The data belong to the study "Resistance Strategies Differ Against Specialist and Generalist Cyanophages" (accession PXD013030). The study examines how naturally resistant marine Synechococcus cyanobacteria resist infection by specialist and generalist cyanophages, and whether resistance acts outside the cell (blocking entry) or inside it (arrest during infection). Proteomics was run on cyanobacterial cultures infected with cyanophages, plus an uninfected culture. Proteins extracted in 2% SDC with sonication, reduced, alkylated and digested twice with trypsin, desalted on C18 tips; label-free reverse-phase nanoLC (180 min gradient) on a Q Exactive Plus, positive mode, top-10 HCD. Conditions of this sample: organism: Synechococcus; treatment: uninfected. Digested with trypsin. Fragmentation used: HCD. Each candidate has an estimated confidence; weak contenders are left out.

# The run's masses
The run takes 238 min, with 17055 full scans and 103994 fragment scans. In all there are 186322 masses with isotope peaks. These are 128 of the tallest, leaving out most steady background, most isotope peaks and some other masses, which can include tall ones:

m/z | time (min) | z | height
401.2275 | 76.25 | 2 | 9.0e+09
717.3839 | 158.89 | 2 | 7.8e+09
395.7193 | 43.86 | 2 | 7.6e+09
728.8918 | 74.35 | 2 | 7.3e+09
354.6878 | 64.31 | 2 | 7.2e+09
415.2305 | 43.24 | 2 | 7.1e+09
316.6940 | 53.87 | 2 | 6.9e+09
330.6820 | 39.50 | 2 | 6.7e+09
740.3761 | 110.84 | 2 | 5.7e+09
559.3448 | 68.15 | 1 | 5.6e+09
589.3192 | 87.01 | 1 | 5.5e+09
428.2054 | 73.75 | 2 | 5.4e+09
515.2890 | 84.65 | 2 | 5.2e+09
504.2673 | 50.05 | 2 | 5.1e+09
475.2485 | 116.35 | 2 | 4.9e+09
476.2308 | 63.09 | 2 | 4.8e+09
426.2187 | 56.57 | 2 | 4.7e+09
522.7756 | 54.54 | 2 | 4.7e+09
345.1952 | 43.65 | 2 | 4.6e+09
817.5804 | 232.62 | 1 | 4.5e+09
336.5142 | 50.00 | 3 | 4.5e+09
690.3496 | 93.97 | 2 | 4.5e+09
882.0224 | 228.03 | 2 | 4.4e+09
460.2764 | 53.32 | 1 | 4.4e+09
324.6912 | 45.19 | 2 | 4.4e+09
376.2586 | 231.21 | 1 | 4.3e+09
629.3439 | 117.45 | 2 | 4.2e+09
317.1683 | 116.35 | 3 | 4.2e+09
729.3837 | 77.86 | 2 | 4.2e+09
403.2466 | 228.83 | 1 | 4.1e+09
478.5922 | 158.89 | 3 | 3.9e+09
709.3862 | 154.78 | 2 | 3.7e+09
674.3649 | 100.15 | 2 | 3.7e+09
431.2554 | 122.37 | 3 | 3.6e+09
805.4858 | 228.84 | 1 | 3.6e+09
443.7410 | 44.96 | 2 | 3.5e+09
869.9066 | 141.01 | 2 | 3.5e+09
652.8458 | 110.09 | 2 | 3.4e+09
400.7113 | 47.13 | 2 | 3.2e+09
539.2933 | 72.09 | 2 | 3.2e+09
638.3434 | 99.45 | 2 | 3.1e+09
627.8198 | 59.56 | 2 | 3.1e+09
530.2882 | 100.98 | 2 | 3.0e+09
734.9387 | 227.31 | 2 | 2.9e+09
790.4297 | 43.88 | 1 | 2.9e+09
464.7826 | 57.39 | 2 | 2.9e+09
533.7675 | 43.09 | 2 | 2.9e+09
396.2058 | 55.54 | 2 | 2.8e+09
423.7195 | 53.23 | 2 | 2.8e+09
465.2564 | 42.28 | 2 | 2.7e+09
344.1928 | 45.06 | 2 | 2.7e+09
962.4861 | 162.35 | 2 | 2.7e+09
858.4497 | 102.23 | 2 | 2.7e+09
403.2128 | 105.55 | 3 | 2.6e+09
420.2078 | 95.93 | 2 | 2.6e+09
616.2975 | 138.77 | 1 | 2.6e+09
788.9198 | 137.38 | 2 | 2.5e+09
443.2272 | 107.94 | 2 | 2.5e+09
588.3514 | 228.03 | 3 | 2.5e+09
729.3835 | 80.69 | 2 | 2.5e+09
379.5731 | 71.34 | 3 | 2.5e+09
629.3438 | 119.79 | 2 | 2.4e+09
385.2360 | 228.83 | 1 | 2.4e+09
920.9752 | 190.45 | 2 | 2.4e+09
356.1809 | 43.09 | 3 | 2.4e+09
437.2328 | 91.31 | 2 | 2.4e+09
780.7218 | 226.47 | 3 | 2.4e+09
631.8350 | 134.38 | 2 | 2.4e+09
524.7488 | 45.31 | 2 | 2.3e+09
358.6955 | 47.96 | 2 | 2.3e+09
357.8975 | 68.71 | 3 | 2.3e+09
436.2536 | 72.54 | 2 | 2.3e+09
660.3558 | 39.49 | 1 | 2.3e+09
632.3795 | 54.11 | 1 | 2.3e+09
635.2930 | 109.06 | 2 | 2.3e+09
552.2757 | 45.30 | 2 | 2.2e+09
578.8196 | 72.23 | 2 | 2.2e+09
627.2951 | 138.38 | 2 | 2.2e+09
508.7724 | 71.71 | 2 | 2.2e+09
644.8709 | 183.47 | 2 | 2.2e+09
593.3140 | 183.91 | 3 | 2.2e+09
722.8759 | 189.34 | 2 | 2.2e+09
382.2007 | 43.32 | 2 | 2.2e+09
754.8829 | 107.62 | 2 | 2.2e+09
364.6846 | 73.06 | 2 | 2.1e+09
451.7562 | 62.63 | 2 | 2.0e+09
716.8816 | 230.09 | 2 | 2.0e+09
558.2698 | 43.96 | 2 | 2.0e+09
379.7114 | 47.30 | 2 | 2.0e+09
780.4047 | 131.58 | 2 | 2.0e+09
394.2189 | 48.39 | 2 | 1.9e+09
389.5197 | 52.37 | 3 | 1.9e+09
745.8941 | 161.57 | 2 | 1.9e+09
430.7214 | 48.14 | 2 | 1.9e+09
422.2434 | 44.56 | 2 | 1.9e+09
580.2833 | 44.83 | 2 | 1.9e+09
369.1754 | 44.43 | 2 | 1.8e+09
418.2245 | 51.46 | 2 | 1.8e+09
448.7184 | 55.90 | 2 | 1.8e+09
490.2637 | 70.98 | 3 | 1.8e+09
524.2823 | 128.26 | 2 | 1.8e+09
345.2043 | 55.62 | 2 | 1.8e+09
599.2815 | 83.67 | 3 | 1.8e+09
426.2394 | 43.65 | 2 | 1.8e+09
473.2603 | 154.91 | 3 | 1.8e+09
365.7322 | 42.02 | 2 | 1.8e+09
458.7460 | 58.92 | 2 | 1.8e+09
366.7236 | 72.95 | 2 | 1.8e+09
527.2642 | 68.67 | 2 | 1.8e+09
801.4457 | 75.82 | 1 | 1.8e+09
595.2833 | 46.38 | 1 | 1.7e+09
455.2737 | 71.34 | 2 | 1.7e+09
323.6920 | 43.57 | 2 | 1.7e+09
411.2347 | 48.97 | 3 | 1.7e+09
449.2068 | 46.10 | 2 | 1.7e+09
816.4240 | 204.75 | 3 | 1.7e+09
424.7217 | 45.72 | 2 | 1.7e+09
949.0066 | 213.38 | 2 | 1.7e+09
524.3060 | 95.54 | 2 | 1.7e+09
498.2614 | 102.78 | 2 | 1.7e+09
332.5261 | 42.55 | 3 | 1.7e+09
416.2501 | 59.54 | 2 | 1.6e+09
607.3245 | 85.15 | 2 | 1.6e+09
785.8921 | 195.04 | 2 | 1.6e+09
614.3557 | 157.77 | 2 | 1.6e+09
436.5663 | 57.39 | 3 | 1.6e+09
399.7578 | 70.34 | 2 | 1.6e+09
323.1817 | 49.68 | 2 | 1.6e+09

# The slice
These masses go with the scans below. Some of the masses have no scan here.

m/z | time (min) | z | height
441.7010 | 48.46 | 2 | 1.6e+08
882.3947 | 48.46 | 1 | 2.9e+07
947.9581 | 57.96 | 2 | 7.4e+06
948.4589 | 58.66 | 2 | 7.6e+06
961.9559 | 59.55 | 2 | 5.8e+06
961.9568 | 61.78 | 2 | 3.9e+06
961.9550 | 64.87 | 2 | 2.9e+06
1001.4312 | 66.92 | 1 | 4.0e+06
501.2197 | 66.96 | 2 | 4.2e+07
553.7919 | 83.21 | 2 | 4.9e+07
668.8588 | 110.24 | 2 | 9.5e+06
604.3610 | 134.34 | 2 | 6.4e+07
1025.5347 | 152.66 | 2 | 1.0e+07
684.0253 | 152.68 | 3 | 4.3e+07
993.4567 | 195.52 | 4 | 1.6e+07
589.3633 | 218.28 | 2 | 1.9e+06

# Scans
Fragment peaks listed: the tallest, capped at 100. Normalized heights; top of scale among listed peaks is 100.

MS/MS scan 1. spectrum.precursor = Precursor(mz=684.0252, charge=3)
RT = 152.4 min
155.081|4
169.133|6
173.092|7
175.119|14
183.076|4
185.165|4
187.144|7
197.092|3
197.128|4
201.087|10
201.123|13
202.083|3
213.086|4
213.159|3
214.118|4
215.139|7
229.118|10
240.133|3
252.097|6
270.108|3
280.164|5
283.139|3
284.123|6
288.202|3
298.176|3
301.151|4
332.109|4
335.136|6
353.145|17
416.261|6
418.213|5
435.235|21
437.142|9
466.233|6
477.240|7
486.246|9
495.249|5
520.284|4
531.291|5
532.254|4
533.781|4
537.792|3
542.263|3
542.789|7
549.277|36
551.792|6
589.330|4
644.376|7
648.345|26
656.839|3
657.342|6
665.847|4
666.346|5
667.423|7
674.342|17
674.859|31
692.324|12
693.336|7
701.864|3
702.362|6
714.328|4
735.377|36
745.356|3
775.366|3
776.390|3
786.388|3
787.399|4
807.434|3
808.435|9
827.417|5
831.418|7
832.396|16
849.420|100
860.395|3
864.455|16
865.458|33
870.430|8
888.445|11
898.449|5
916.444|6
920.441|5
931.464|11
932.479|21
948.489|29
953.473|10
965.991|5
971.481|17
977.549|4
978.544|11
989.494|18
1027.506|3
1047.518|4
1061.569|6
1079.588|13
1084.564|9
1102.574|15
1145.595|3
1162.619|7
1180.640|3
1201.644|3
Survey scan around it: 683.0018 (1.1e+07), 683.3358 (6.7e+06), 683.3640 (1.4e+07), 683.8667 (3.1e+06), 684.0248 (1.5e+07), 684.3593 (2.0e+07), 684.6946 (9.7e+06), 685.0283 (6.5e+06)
ID: EAAEKYPVTLVNSVNPYR [99%]
Fragment ions: 849.420 [y7], 735.377 [y6], 549.277 [y4], 948.489 [y8], 648.345 [y5], 435.235 [y3], 989.494 [b9], 971.481 [b9-H2O], 832.396 [y7-NH3], 1102.574 [b10], 175.119 [y1], 201.123 [int. VT], 692.324 [b6], 931.464 [y8-NH3], 888.445 [b8], 201.087 [b2], 1084.564 [b10-H2O], 486.246 [b9-H2O++], 870.430 [b8-H2O], 187.144 [int. TL-CO], 1162.619 [y10], 215.139 [int. TL], 173.092 [a2], 542.789 [b10-H2O++], 466.233 [y8-NH3++], 1061.569 [y9], 169.133 [int. PV-CO], 551.792 [b10++], 280.164 [int. PVT-H2O], 495.249 [b9++], 531.291 [y9++], 418.213 [y3-NH3], 185.165 [int. LV-CO], 301.151 [int. VNS], 183.076 [b2-H2O], 532.254 [y4-NH3], 197.128 [int. PV], 214.118 [int. VN], 202.083 [int. NS], 283.139 [int. VNS-H2O], 701.864 [b13++], 1145.595 [y10-NH3], 1201.644 [b11], 298.176 [int. PVT], 213.159 [int. LV]

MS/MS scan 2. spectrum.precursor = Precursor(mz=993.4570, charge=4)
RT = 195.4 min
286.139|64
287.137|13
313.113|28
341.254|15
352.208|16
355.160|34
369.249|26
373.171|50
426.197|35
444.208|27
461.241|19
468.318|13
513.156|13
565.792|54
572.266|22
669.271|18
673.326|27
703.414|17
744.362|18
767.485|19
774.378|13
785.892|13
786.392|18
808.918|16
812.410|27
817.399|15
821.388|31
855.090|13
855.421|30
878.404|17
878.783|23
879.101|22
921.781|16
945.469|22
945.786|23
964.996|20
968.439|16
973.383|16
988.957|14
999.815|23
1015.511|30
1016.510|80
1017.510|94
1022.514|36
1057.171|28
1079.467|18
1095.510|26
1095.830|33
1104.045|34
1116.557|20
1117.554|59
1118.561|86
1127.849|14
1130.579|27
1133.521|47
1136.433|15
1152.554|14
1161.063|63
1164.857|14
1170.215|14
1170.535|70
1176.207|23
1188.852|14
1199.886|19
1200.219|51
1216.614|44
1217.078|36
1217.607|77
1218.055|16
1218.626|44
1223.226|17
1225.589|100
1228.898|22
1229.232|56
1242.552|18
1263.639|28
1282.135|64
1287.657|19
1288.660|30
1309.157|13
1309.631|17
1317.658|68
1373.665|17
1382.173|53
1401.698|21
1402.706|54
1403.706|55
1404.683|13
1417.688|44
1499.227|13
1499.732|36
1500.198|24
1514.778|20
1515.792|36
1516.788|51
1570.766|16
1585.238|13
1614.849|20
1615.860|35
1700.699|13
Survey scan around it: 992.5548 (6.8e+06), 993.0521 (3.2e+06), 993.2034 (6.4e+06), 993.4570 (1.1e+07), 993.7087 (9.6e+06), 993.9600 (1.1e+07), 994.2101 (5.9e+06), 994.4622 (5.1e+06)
ID: DGLSAQNDGDYAEALENYDEALKLEDNPTDRGETLK isolated at M+1 [98%]
Fragment ions: 1225.589 [y21++], 1317.658 [y23++], 1282.135 [y22++], 286.139 [b3], 1161.063 [y20++], 1229.232 [y33+++ isotope], 565.792 [y10++], 1382.173 [y24++], 1200.219 [y32+++ isotope], 373.171 [b4], 1133.521 [y30+++], 1417.688 [y25++], 1022.514 [y18++], 1217.078 [y21-NH3++], 1499.732 [y26++ isotope], 426.197 [b5-H2O], 355.160 [b4-H2O], 1104.045 [y19++], 855.421 [y22+++ isotope], 1057.171 [y28+++], 1130.579 [y10], 444.208 [b5], 1095.510 [y29+++], 999.815 [y26+++], 1176.207 [y31+++], 1228.898 [y33+++], 572.266 [b6], 945.469 [y25+++], 964.996 [y17++], 1199.886 [y32+++], 744.362 [y13++], 1373.665 [y24-NH3++], 703.414 [y6], 921.781 [y24+++], 352.208 [y6++], 973.383 [b10], 817.399 [y21+++], 1136.433 [b11], 1152.554 [y20-NH3++], 988.957 [precursor-NH3++++], 287.137 [int. SAQ], 1585.238 [y28++], 1499.227 [y26++], 774.378 [y20+++], 855.090 [y22+++]

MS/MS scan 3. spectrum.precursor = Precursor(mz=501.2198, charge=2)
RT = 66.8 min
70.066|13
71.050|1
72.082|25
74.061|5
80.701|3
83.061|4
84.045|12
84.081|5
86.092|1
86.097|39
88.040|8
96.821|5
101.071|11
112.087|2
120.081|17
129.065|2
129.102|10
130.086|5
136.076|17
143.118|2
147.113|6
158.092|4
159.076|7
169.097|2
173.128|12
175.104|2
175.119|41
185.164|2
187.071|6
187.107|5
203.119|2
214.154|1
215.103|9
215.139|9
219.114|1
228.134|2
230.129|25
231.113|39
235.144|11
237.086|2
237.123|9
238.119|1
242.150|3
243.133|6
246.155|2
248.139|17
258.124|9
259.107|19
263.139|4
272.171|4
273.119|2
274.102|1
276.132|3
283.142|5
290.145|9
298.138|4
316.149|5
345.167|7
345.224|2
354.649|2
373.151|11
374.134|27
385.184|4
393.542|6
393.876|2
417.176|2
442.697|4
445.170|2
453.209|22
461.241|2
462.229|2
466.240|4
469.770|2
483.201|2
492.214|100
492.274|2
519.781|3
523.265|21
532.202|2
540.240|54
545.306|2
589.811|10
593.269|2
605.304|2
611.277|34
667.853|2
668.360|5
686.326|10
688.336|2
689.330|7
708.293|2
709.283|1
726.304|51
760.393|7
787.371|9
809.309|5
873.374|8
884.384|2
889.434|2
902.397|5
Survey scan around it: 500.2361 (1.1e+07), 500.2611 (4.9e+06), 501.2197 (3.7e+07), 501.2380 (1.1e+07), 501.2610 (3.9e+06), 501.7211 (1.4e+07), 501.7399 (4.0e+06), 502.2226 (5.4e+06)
ID: QFDASYDR [99%]
Fragment ions: 492.214 [precursor-H2O++], 540.240 [y4], 726.304 [y6], 175.119 [y1], 611.277 [y5], 374.134 [b3-NH3], 453.209 [y3], 259.107 [b2-NH3], 136.076 [immonium Y], 248.139 [a2], 120.081 [immonium F], 84.045 [immonium Q-NH3], 101.071 [a1], 373.151 [b3-H2O], 290.145 [y2], 258.124 [b2-H2O], 88.040 [immonium D], 873.374 [y7], 159.076 [int. AS], 187.071 [int. DA], 809.309 [b7-H2O], 158.092 [y1-NH3], 276.132 [b2], 708.293 [y6-H2O], 445.170 [b4-NH3], 273.119 [y2-NH3], 532.202 [b5-NH3], 112.087 [immonium R-NH3], 593.269 [y5-H2O], 354.649 [y6-H2O++], 274.102 [int. DAS], 709.283 [y6-NH3]

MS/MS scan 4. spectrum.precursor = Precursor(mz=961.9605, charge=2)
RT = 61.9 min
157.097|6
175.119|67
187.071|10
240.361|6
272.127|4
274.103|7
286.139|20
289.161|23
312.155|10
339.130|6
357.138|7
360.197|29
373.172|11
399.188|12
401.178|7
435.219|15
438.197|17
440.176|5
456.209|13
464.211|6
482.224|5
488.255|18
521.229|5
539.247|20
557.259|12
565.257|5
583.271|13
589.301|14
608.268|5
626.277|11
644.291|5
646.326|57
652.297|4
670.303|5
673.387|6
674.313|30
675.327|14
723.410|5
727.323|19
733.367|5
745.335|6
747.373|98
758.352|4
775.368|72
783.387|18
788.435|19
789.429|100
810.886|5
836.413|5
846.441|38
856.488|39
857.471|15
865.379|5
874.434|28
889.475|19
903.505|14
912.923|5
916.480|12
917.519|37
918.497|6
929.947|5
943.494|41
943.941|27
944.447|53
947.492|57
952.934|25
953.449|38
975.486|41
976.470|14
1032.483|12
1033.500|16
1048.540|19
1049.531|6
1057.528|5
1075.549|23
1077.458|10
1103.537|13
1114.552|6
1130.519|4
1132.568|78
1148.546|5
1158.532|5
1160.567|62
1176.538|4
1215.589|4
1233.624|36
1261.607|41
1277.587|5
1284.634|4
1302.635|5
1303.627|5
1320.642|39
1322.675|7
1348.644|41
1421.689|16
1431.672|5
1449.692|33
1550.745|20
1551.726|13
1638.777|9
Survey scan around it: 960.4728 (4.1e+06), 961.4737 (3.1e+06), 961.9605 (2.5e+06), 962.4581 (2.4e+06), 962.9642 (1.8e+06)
ID: VGESTTSTGQT[Formyl]VTGTQANR [35%] or VGESTTST[Formyl]GQTVTGTQANR [25%] or VGESTTSTGQTVT[Formyl]GTQANR [15%] or VGESTTS[Formyl]TGQTVTGTQANR [10%]
Fragment ions (best match): 747.373 [y7], 175.119 [y1], 1160.567 [y11], 646.326 [y6], 1348.644 [y13], 975.486 [y9], 1261.607 [y12], 846.441 [y8], 953.449 [precursor-NH3++], 1449.692 [y14], 360.197 [y3], 289.161 [y2], 1550.745 [y15], 286.139 [b3], 488.255 [y4], 589.301 [y5], 1103.537 [y10], 456.209 [b5-H2O], 557.259 [b6-H2O], 373.172 [b4], 274.103 [int. GES], 157.097 [b2], 745.335 [b8-H2O], 1431.672 [y14-H2O], 644.291 [b7-H2O], 1158.532 [b12-H2O], 1148.546 [a12], 1277.587 [b13], 1176.538 [b12]

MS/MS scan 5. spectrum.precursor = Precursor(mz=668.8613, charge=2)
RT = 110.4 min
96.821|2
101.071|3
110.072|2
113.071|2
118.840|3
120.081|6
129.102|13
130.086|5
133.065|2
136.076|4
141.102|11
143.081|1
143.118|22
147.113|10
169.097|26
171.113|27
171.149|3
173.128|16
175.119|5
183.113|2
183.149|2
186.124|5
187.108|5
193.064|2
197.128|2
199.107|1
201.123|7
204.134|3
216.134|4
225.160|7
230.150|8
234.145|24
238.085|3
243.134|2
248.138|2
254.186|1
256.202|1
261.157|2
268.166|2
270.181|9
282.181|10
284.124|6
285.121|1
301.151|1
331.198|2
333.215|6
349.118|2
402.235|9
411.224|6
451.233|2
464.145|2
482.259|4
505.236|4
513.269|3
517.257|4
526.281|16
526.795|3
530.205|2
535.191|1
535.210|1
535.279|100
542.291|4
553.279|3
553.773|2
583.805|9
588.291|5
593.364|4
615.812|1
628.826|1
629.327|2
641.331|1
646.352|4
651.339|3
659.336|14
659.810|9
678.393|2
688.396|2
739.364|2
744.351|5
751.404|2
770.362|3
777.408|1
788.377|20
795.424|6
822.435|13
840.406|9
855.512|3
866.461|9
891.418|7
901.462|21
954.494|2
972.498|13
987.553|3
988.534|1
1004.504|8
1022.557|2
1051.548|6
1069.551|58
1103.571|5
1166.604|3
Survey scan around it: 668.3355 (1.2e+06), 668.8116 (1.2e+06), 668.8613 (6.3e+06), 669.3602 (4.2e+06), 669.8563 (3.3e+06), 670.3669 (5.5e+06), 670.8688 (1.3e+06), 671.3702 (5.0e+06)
ID: GIDK[Carbamidomethyl]ASDFLVSK [55%] or GID[Carbamidomethyl]KASDFLVSK [20%]
Fragment ions (best match): 171.113 [b2], 234.145 [y2], 143.118 [a2], 129.102 [y1-H2O], 147.113 [y1], 866.461 [y8], 583.805 [y10++], 1004.504 [b9], 891.418 [b8], 795.424 [y7], 333.215 [y3], 120.081 [immonium F], 744.351 [b7], 130.086 [y1-NH3], 1103.571 [b10], 593.364 [y5], 542.291 [b5], 216.134 [y2-H2O], 1166.604 [y10], 629.327 [b6], 777.408 [y7-H2O]

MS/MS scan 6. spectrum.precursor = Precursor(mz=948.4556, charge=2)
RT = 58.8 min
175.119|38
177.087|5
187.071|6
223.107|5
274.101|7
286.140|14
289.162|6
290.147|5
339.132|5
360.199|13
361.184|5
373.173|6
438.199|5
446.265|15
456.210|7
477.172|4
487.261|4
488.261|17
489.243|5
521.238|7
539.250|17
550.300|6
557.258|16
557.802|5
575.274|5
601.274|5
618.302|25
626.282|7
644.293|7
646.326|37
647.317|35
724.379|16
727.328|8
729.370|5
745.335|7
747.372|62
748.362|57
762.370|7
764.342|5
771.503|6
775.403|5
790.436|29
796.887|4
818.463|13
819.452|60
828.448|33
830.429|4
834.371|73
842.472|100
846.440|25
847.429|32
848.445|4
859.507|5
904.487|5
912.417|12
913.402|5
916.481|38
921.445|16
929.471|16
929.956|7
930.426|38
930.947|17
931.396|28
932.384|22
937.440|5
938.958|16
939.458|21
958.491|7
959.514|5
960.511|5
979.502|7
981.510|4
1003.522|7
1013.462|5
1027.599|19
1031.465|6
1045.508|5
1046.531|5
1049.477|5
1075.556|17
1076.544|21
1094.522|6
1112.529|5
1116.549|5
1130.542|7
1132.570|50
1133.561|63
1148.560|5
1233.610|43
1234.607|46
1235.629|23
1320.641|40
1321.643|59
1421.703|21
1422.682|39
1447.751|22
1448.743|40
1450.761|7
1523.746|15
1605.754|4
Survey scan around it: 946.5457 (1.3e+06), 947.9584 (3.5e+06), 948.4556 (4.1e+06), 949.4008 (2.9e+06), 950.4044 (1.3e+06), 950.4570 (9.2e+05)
ID: VGESTTSTGQTVTGTQAN[Deamidated]R [55%] or VGESTTSTGQTVTGTQ[Deamidated]ANR [25%]
Fragment ions (best match): 1133.561 [y11], 1321.643 [y13], 748.362 [y7], 1234.607 [y12], 1422.682 [y14], 175.119 [y1], 930.426 [b10-H2O], 647.317 [y6], 847.429 [y8], 931.396 [b10-NH3], 939.458 [precursor-H2O++], 1076.544 [y10], 557.258 [b6-H2O], 1523.746 [y15], 286.140 [b3], 644.293 [b7-H2O], 745.335 [b8-H2O], 762.370 [y15++], 456.210 [b5-H2O], 1130.542 [b12-H2O], 373.173 [b4], 1031.465 [b11-H2O], 290.147 [y2], 575.274 [b6], 1049.477 [b11], 489.243 [y4], 361.184 [y3], 1148.560 [b12], 796.887 [y16-H2O++]

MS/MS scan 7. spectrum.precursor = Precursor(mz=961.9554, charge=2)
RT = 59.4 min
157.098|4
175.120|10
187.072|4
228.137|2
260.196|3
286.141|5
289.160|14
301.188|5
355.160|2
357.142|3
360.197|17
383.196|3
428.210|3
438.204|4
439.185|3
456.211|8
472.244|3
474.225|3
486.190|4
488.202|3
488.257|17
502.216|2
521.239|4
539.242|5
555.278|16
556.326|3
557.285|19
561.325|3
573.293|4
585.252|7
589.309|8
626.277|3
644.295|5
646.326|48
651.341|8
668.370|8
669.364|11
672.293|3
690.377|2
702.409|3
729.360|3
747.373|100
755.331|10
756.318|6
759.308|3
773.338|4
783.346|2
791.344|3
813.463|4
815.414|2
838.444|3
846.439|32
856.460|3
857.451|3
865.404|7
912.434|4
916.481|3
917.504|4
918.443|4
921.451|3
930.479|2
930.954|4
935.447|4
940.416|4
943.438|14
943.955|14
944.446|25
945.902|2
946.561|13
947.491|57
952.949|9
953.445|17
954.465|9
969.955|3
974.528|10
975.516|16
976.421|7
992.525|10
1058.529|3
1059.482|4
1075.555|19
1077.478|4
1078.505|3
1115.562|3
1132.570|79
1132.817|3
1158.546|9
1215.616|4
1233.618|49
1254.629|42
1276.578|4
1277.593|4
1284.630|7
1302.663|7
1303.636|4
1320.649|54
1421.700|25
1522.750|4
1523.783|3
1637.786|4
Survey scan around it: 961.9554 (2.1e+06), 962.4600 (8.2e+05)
ID: VGES[Formyl]TTSTGQTVTGTQANR [50%] or VGEST[Formyl]TSTGQTVTGTQANR [35%]
Fragment ions (best match): 747.373 [y7], 1132.570 [y11], 947.491 [y9], 1320.649 [y13], 1233.618 [y12], 646.326 [y6], 846.439 [y8], 1421.700 [y14], 1075.555 [y10], 488.257 [y4], 360.197 [y3], 953.445 [precursor-NH3++], 289.160 [y2], 175.120 [y1], 952.949 [precursor-H2O++], 1158.546 [b12-H2O], 589.309 [y5], 1302.663 [y13-H2O], 976.421 [b10], 585.252 [b6-H2O], 286.141 [b3], 1637.786 [y16], 157.098 [b2], 1277.593 [b13], 187.072 [int. GE], 773.338 [b8-H2O], 1215.616 [y12-H2O], 1077.478 [b11], 1522.750 [y15], 1303.636 [y13-NH3], 912.434 [y18++], 791.344 [b8], 1058.529 [y10-NH3], 672.293 [b7-H2O], 1115.562 [y11-NH3], 729.360 [y7-H2O], 930.479 [y9-NH3], 502.216 [b5]

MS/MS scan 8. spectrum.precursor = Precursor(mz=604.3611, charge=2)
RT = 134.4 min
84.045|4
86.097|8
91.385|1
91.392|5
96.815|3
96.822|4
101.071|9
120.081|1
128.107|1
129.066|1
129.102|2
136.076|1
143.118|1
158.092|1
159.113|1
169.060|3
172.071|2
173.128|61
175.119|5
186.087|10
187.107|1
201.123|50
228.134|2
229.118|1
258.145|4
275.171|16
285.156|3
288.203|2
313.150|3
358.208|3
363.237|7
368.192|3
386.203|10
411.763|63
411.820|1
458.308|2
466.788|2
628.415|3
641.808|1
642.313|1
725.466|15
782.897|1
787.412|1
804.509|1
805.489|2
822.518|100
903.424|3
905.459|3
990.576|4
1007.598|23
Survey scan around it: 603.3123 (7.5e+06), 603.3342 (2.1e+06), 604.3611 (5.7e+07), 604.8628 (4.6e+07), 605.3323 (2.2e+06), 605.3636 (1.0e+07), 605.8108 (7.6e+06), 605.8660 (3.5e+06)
ID: TVGQPPGLAVLR [99%]
Fragment ions: 822.518 [y8], 411.763 [y8++], 173.128 [a2], 201.123 [b2], 1007.598 [y10], 725.466 [y7], 386.203 [b4], 186.087 [int. GQ], 101.071 [immonium Q], 86.097 [immonium L/I], 363.237 [y7++], 175.119 [y1], 258.145 [b3], 84.045 [immonium Q-NH3], 990.576 [y10-NH3], 358.208 [a4], 285.156 [int. VGQ], 628.415 [y6], 368.192 [b4-H2O], 458.308 [y4], 288.203 [y2], 805.489 [y8-NH3], 158.092 [y1-NH3]

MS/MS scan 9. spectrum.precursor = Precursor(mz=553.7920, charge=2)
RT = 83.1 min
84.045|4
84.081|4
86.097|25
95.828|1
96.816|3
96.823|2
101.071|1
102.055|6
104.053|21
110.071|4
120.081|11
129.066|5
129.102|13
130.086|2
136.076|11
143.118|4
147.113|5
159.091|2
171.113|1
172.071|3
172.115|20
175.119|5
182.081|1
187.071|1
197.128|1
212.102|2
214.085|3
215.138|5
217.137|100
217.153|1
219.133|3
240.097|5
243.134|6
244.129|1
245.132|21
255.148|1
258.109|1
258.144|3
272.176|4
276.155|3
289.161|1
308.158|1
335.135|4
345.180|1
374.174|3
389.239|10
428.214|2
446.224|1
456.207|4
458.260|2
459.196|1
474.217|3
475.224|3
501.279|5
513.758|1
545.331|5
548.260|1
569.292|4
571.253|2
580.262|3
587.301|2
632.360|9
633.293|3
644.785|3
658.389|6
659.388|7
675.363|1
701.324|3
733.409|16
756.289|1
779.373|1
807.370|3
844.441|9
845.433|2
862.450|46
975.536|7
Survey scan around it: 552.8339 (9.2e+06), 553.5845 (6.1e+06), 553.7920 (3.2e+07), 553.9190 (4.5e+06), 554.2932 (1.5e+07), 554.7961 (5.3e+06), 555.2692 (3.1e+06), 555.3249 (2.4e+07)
ID: MIETSGVIEK [99%]
Fragment ions: 217.137 [a2], 862.450 [y8], 86.097 [immonium L/I], 104.053 [immonium M], 245.132 [b2], 733.409 [y7], 129.102 [y1-H2O], 389.239 [y3], 632.360 [y6], 844.441 [y8-H2O], 975.536 [y9], 102.055 [immonium E], 243.134 [int. IE], 545.331 [y5], 215.138 [int. IE-CO], 147.113 [y1], 84.045 [immonium E-H2O], 84.081 [immonium K-NH3], 258.144 [y2-H2O], 475.224 [b4], 276.155 [y2], 374.174 [b3], 130.086 [y1-NH3], 244.129 [int. SGV], 345.180 [int. TSGV]

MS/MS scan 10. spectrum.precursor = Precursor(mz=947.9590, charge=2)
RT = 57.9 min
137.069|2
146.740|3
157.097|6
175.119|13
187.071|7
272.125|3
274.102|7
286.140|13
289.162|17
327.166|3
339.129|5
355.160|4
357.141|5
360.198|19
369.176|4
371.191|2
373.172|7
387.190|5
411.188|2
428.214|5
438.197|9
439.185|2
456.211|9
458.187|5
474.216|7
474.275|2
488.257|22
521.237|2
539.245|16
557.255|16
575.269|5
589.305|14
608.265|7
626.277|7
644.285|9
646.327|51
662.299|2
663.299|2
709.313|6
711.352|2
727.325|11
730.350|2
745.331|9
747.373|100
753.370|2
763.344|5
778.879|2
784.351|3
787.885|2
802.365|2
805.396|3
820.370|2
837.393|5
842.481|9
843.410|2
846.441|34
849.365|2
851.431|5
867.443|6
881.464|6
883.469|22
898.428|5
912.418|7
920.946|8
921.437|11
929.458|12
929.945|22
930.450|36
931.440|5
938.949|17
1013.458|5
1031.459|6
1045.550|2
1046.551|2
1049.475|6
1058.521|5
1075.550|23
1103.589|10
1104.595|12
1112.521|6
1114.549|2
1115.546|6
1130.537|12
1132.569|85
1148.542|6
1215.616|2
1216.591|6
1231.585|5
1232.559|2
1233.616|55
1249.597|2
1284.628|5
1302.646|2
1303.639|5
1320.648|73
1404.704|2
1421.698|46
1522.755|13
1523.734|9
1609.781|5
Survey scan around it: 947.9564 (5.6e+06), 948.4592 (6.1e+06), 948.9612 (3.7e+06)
ID: VGESTTSTGQTVTGTQANR [99%]
Fragment ions: 747.373 [y7], 1132.569 [y11], 1320.648 [y13], 1233.616 [y12], 646.327 [y6], 1421.698 [y14], 846.441 [y8], 1075.550 [y10], 488.257 [y4], 360.198 [y3], 938.949 [precursor-H2O++], 289.162 [y2], 557.255 [b6-H2O], 589.305 [y5], 1522.755 [y15], 175.119 [y1], 286.140 [b3], 1130.537 [b12-H2O], 456.211 [b5-H2O], 745.331 [b8-H2O], 644.285 [b7-H2O], 373.172 [b4], 474.216 [b5], 187.071 [int. GE], 274.102 [int. GES], 1115.546 [y11-NH3], 1031.459 [b11-H2O], 157.097 [b2], 1216.591 [y12-NH3], 1049.475 [b11], 1148.542 [b12], 1609.781 [y16], 575.269 [b6], 1058.521 [y10-NH3], 1231.585 [b13-H2O], 898.428 [y18++], 763.344 [b8], 355.160 [b4-H2O], 805.396 [y16++], 1302.646 [y13-H2O], 802.365 [b9-H2O], 730.350 [y7-NH3], 753.370 [y15-NH3++], 1249.597 [b13], 1215.616 [y12-H2O], 820.370 [b9], 662.299 [b7], 1232.559 [b13-NH3], 711.352 [y14++]

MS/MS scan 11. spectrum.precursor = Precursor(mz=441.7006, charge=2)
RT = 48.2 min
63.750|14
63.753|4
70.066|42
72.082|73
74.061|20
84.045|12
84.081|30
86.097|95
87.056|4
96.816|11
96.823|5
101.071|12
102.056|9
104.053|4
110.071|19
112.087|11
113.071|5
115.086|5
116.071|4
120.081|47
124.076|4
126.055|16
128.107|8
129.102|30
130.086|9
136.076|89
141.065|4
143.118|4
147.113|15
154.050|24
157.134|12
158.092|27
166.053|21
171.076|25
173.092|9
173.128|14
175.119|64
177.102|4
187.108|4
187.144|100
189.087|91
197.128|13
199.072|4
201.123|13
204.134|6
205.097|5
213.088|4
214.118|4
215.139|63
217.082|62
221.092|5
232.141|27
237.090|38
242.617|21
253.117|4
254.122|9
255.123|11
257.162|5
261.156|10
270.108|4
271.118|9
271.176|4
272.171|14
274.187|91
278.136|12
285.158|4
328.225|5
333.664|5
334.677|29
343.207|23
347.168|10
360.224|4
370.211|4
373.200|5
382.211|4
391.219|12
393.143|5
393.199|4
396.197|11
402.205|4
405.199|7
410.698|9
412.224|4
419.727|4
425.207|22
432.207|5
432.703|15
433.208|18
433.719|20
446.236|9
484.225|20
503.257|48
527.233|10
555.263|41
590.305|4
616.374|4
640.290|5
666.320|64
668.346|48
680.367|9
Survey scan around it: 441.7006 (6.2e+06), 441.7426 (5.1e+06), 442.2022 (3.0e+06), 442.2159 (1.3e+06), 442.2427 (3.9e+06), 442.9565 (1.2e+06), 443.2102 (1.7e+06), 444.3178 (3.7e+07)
ID: SEYGGDVR [98%]
Fragment ions: 189.087 [a2], 274.187 [y2], 136.076 [immonium Y], 72.082 [immonium V], 175.119 [y1], 666.320 [y6], 217.082 [b2], 503.257 [y5], 158.092 [y1-NH3], 84.045 [immonium E-H2O], 112.087 [immonium R-NH3], 102.056 [immonium E], 446.236 [y4], 393.143 [int. YGGD], 333.664 [y6++], 257.162 [y2-NH3], 199.072 [b2-H2O]
Looks chimeric with: TLLAHDGR [z=2] - 215.139 [b2], 232.141 [y2], 328.225 [b3], 347.168 [y3], 484.225 [y4], 555.263 [y5], 668.346 [y6]

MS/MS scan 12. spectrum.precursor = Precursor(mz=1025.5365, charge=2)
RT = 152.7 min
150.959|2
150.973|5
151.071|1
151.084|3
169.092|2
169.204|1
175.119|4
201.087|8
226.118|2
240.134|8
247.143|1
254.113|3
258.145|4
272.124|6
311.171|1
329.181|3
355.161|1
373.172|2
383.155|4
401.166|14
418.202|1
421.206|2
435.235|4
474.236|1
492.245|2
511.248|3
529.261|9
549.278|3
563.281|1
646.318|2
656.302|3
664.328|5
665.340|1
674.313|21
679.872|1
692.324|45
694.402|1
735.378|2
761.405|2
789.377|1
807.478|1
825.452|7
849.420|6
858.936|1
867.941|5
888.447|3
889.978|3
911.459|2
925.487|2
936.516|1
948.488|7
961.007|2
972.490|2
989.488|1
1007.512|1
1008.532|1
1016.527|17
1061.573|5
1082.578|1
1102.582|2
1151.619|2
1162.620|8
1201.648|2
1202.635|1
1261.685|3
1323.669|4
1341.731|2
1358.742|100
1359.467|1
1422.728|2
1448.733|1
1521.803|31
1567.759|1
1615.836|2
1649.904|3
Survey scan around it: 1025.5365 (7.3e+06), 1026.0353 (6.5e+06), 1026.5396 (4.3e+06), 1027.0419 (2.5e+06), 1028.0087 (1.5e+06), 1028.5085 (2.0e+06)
Same neutral mass as scan 1, in a different charge state and at about the same time. The peaks in common include scan 1's y1, y3, y4, y6, y7, y8, y9 and y10.
ID: EAAEKYPVTLVNSVNPYR [99%]
Fragment ions: 1358.742 [y12], 692.324 [b6], 1521.803 [y13], 674.313 [b6-H2O], 1016.527 [precursor-H2O++], 401.166 [b4], 529.261 [b5], 201.087 [b2], 1162.620 [y10], 240.134 [int. EK-H2O], 948.488 [y8], 825.452 [y14++], 849.420 [y7], 272.124 [b3], 664.328 [a6], 1061.573 [y9], 435.235 [y3], 258.145 [int. EK], 383.155 [b4-H2O], 175.119 [y1], 549.278 [y4], 1261.685 [y11], 254.113 [b3-H2O], 1649.904 [y14], 329.181 [int. AEK], 888.447 [b8], 511.248 [b5-H2O], 889.978 [y15++], 761.405 [y13++], 492.245 [int. AEKY], 373.172 [a4], 925.487 [y16++], 735.378 [y6], 421.206 [int. EKY], 961.007 [y17++], 1615.836 [b15], 1102.582 [b10], 1201.648 [b11], 679.872 [y12++], 989.488 [b9], 311.171 [int. VNP], 789.377 [b7], 474.236 [int. VNPY]

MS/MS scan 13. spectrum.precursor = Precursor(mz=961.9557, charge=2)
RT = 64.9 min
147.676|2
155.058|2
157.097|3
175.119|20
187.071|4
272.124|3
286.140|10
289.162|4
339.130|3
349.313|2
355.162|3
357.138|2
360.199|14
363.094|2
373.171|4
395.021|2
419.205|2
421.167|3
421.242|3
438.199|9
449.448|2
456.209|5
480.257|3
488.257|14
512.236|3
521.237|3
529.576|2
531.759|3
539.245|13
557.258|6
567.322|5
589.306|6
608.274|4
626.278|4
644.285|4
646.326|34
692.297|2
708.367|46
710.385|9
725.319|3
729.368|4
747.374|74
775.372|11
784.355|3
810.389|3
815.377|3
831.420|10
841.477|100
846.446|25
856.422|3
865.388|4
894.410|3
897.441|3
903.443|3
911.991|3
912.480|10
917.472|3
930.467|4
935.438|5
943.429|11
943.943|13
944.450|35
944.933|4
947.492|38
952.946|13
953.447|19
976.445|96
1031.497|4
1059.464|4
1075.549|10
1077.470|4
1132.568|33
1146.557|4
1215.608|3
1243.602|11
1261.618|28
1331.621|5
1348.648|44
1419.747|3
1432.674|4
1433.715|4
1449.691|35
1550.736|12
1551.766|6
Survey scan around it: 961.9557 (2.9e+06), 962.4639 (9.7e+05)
Against scan 10, the neutral mass is about 27.99 Da heavier. The peaks in common include that scan's y3, y4, y5, y6, y7, y8, y10 and y11. Moved by the same mass: that scan's b11 to 1077.470, y12 to 1261.618, y13 to 1348.648, y14 to 1449.691, y15 to 1550.736.
ID: VGESTTST[Formyl]GQTVTGTQANR [90%]
Fragment ions: 747.374 [y7], 1348.648 [y13], 947.492 [y9], 1449.691 [y14], 646.326 [y6], 1132.568 [y11], 1261.618 [y12], 846.446 [y8], 175.119 [y1], 953.447 [precursor-NH3++], 488.257 [y4], 360.199 [y3], 952.946 [precursor-H2O++], 1550.736 [y15], 1243.602 [y12-H2O], 286.140 [b3], 1075.549 [y10], 589.306 [y5], 557.258 [b6-H2O], 1331.621 [y13-NH3], 456.209 [b5-H2O], 644.285 [b7-H2O], 289.162 [y2], 1432.674 [y14-NH3], 1059.464 [b11-H2O], 1077.470 [b11], 373.171 [b4], 930.467 [y9-NH3], 187.071 [int. GE], 729.368 [y7-H2O], 157.097 [b2], 355.162 [b4-H2O], 810.389 [y16-H2O++]

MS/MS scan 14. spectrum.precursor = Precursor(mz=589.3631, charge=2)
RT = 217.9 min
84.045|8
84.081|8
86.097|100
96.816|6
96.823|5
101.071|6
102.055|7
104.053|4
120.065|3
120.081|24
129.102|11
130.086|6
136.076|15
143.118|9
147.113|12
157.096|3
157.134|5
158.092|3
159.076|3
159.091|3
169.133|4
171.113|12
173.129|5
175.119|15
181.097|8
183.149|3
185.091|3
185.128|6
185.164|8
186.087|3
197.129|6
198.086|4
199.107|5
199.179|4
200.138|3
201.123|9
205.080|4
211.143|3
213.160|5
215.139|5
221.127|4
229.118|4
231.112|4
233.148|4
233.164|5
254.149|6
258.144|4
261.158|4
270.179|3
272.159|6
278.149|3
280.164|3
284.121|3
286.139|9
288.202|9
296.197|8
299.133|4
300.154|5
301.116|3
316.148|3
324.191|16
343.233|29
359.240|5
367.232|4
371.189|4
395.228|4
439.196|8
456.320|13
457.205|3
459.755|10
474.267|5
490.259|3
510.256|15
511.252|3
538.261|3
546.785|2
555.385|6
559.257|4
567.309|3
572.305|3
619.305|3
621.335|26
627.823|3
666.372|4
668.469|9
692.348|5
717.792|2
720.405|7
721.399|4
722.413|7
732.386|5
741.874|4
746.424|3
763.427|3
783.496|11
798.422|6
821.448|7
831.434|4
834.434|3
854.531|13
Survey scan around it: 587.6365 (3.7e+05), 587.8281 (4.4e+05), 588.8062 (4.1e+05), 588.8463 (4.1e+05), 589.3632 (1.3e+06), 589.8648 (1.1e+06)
ID: [Gln->pyro-Glu]-QLVADLVLPVK [99%]
Fragment ions: 86.097 [immonium L/I], 343.233 [y3], 324.191 [b3], 510.256 [b5], 854.531 [y8], 456.320 [y4], 147.113 [y1], 129.102 [y1-H2O], 783.496 [y7], 286.139 [int. VAD], 668.469 [y6], 296.197 [a3], 84.081 [immonium K-NH3], 84.045 [a1], 722.413 [b7], 130.086 [y1-NH3], 555.385 [y5], 197.129 [a2], 101.071 [immonium Q], 300.154 [int. ADL], 367.232 [a4], 395.228 [b4]

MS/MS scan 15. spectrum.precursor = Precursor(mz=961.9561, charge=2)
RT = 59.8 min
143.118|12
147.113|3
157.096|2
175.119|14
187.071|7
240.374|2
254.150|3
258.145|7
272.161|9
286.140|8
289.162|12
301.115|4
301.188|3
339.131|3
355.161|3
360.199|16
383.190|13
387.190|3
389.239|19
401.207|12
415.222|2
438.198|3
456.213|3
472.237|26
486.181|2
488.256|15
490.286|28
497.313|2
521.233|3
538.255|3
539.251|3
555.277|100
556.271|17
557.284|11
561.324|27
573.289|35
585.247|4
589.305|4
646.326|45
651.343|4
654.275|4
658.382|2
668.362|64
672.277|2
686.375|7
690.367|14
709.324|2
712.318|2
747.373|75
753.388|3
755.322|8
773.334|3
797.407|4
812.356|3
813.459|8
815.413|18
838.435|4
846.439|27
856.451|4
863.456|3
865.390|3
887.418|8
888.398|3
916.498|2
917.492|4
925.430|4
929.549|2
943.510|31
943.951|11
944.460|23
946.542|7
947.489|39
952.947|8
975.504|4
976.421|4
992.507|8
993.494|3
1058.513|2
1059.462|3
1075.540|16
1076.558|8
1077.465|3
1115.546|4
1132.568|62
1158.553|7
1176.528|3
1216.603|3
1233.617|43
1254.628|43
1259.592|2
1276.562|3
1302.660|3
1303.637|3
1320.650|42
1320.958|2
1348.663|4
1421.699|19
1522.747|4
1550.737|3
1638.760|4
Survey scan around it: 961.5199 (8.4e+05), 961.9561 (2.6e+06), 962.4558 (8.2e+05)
Same precursor as scan 13, but 5 min earlier. A modification may sit on another residue here, which would move the fragments between the two sites. Shared peaks include that scan's y5, y6, y7, y8, y9, y10, y11 and y15.
ID: VGEST[Formyl]TSTGQTVTGTQANR [80%] or VGES[Formyl]TTSTGQTVTGTQANR [5%]
Fragment ions (best match): 747.373 [y7], 1132.568 [y11], 646.326 [y6], 1233.617 [y12], 1320.650 [y13], 947.489 [y9], 846.439 [y8], 1421.699 [y14], 1075.540 [y10], 360.199 [y3], 488.256 [y4], 175.119 [y1], 289.162 [y2], 286.140 [b3], 952.947 [precursor-H2O++], 187.071 [int. GE], 258.145 [a3], 589.305 [y5], 976.421 [b10], 1115.546 [y11-NH3], 585.247 [b6-H2O], 1077.465 [b11], 1176.528 [b12], 773.334 [b8-H2O], 1550.737 [y15], 1059.462 [b11-H2O], 355.161 [b4-H2O], 1058.513 [y10-NH3], 157.096 [b2], 672.277 [b7-H2O]

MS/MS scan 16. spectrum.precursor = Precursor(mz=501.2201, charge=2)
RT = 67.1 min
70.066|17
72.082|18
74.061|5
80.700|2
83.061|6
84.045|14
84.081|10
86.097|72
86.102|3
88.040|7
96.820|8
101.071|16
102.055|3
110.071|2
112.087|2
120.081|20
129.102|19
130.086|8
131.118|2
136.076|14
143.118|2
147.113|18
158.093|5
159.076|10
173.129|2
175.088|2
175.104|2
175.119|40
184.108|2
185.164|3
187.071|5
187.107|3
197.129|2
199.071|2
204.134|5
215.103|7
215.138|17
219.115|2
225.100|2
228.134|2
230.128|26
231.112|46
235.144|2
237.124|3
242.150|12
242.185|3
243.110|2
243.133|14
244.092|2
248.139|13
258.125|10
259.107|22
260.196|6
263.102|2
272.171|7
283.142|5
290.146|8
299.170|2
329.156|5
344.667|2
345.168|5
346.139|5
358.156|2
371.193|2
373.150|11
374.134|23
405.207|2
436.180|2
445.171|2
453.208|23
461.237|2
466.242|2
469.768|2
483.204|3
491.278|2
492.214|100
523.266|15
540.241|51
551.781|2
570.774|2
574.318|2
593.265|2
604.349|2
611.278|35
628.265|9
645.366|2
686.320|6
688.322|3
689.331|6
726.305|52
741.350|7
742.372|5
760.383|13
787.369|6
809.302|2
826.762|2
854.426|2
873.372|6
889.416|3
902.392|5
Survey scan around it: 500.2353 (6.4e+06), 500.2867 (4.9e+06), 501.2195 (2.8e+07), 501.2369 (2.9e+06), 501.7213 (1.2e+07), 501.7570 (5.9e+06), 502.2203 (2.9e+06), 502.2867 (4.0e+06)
Same precursor as scan 3 and at about the same time. Recurring here: that scan's y1, y2, y3, y4, y5, y6 and y7.
ID: QFDASYDR [99%]
Fragment ions: 492.214 [precursor-H2O++], 726.305 [y6], 540.241 [y4], 175.119 [y1], 611.278 [y5], 453.208 [y3], 374.134 [b3-NH3], 259.107 [b2-NH3], 120.081 [immonium F], 101.071 [a1], 84.045 [immonium Q-NH3], 136.076 [immonium Y], 248.139 [a2], 373.150 [b3-H2O], 258.125 [b2-H2O], 159.076 [int. AS], 290.146 [y2], 88.040 [immonium D], 873.372 [y7], 187.071 [int. DA], 158.093 [y1-NH3], 445.171 [b4-NH3], 809.302 [b7-H2O], 112.087 [immonium R-NH3], 436.180 [y3-NH3], 593.265 [y5-H2O], 263.102 [int. FD]

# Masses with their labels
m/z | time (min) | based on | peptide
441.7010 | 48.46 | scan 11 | SEYGGDVR
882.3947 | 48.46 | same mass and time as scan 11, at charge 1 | SEYGGDVR
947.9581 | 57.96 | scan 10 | VGESTTSTGQTVTGTQANR
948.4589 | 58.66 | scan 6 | VGESTTSTGQTVTGTQAN[Deamidated]R (uncertain)
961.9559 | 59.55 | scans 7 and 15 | VGEST[Formyl]TSTGQTVTGTQANR (site uncertain)
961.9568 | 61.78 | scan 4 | VGESTTSTGQT[Formyl]VTGTQANR (site uncertain)
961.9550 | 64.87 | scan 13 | VGESTTST[Formyl]GQTVTGTQANR
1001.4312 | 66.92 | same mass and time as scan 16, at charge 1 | QFDASYDR
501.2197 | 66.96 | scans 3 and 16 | QFDASYDR
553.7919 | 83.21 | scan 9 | MIETSGVIEK
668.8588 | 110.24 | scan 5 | GIDK[Carbamidomethyl]ASDFLVSK (uncertain)
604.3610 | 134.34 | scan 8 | TVGQPPGLAVLR
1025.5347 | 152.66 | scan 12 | EAAEKYPVTLVNSVNPYR
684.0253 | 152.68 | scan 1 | EAAEKYPVTLVNSVNPYR
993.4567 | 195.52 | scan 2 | DGLSAQNDGDYAEALENYDEALKLEDNPTDRGETLK isolated at M+1
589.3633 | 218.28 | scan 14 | [Gln->pyro-Glu]-QLVADLVLPVK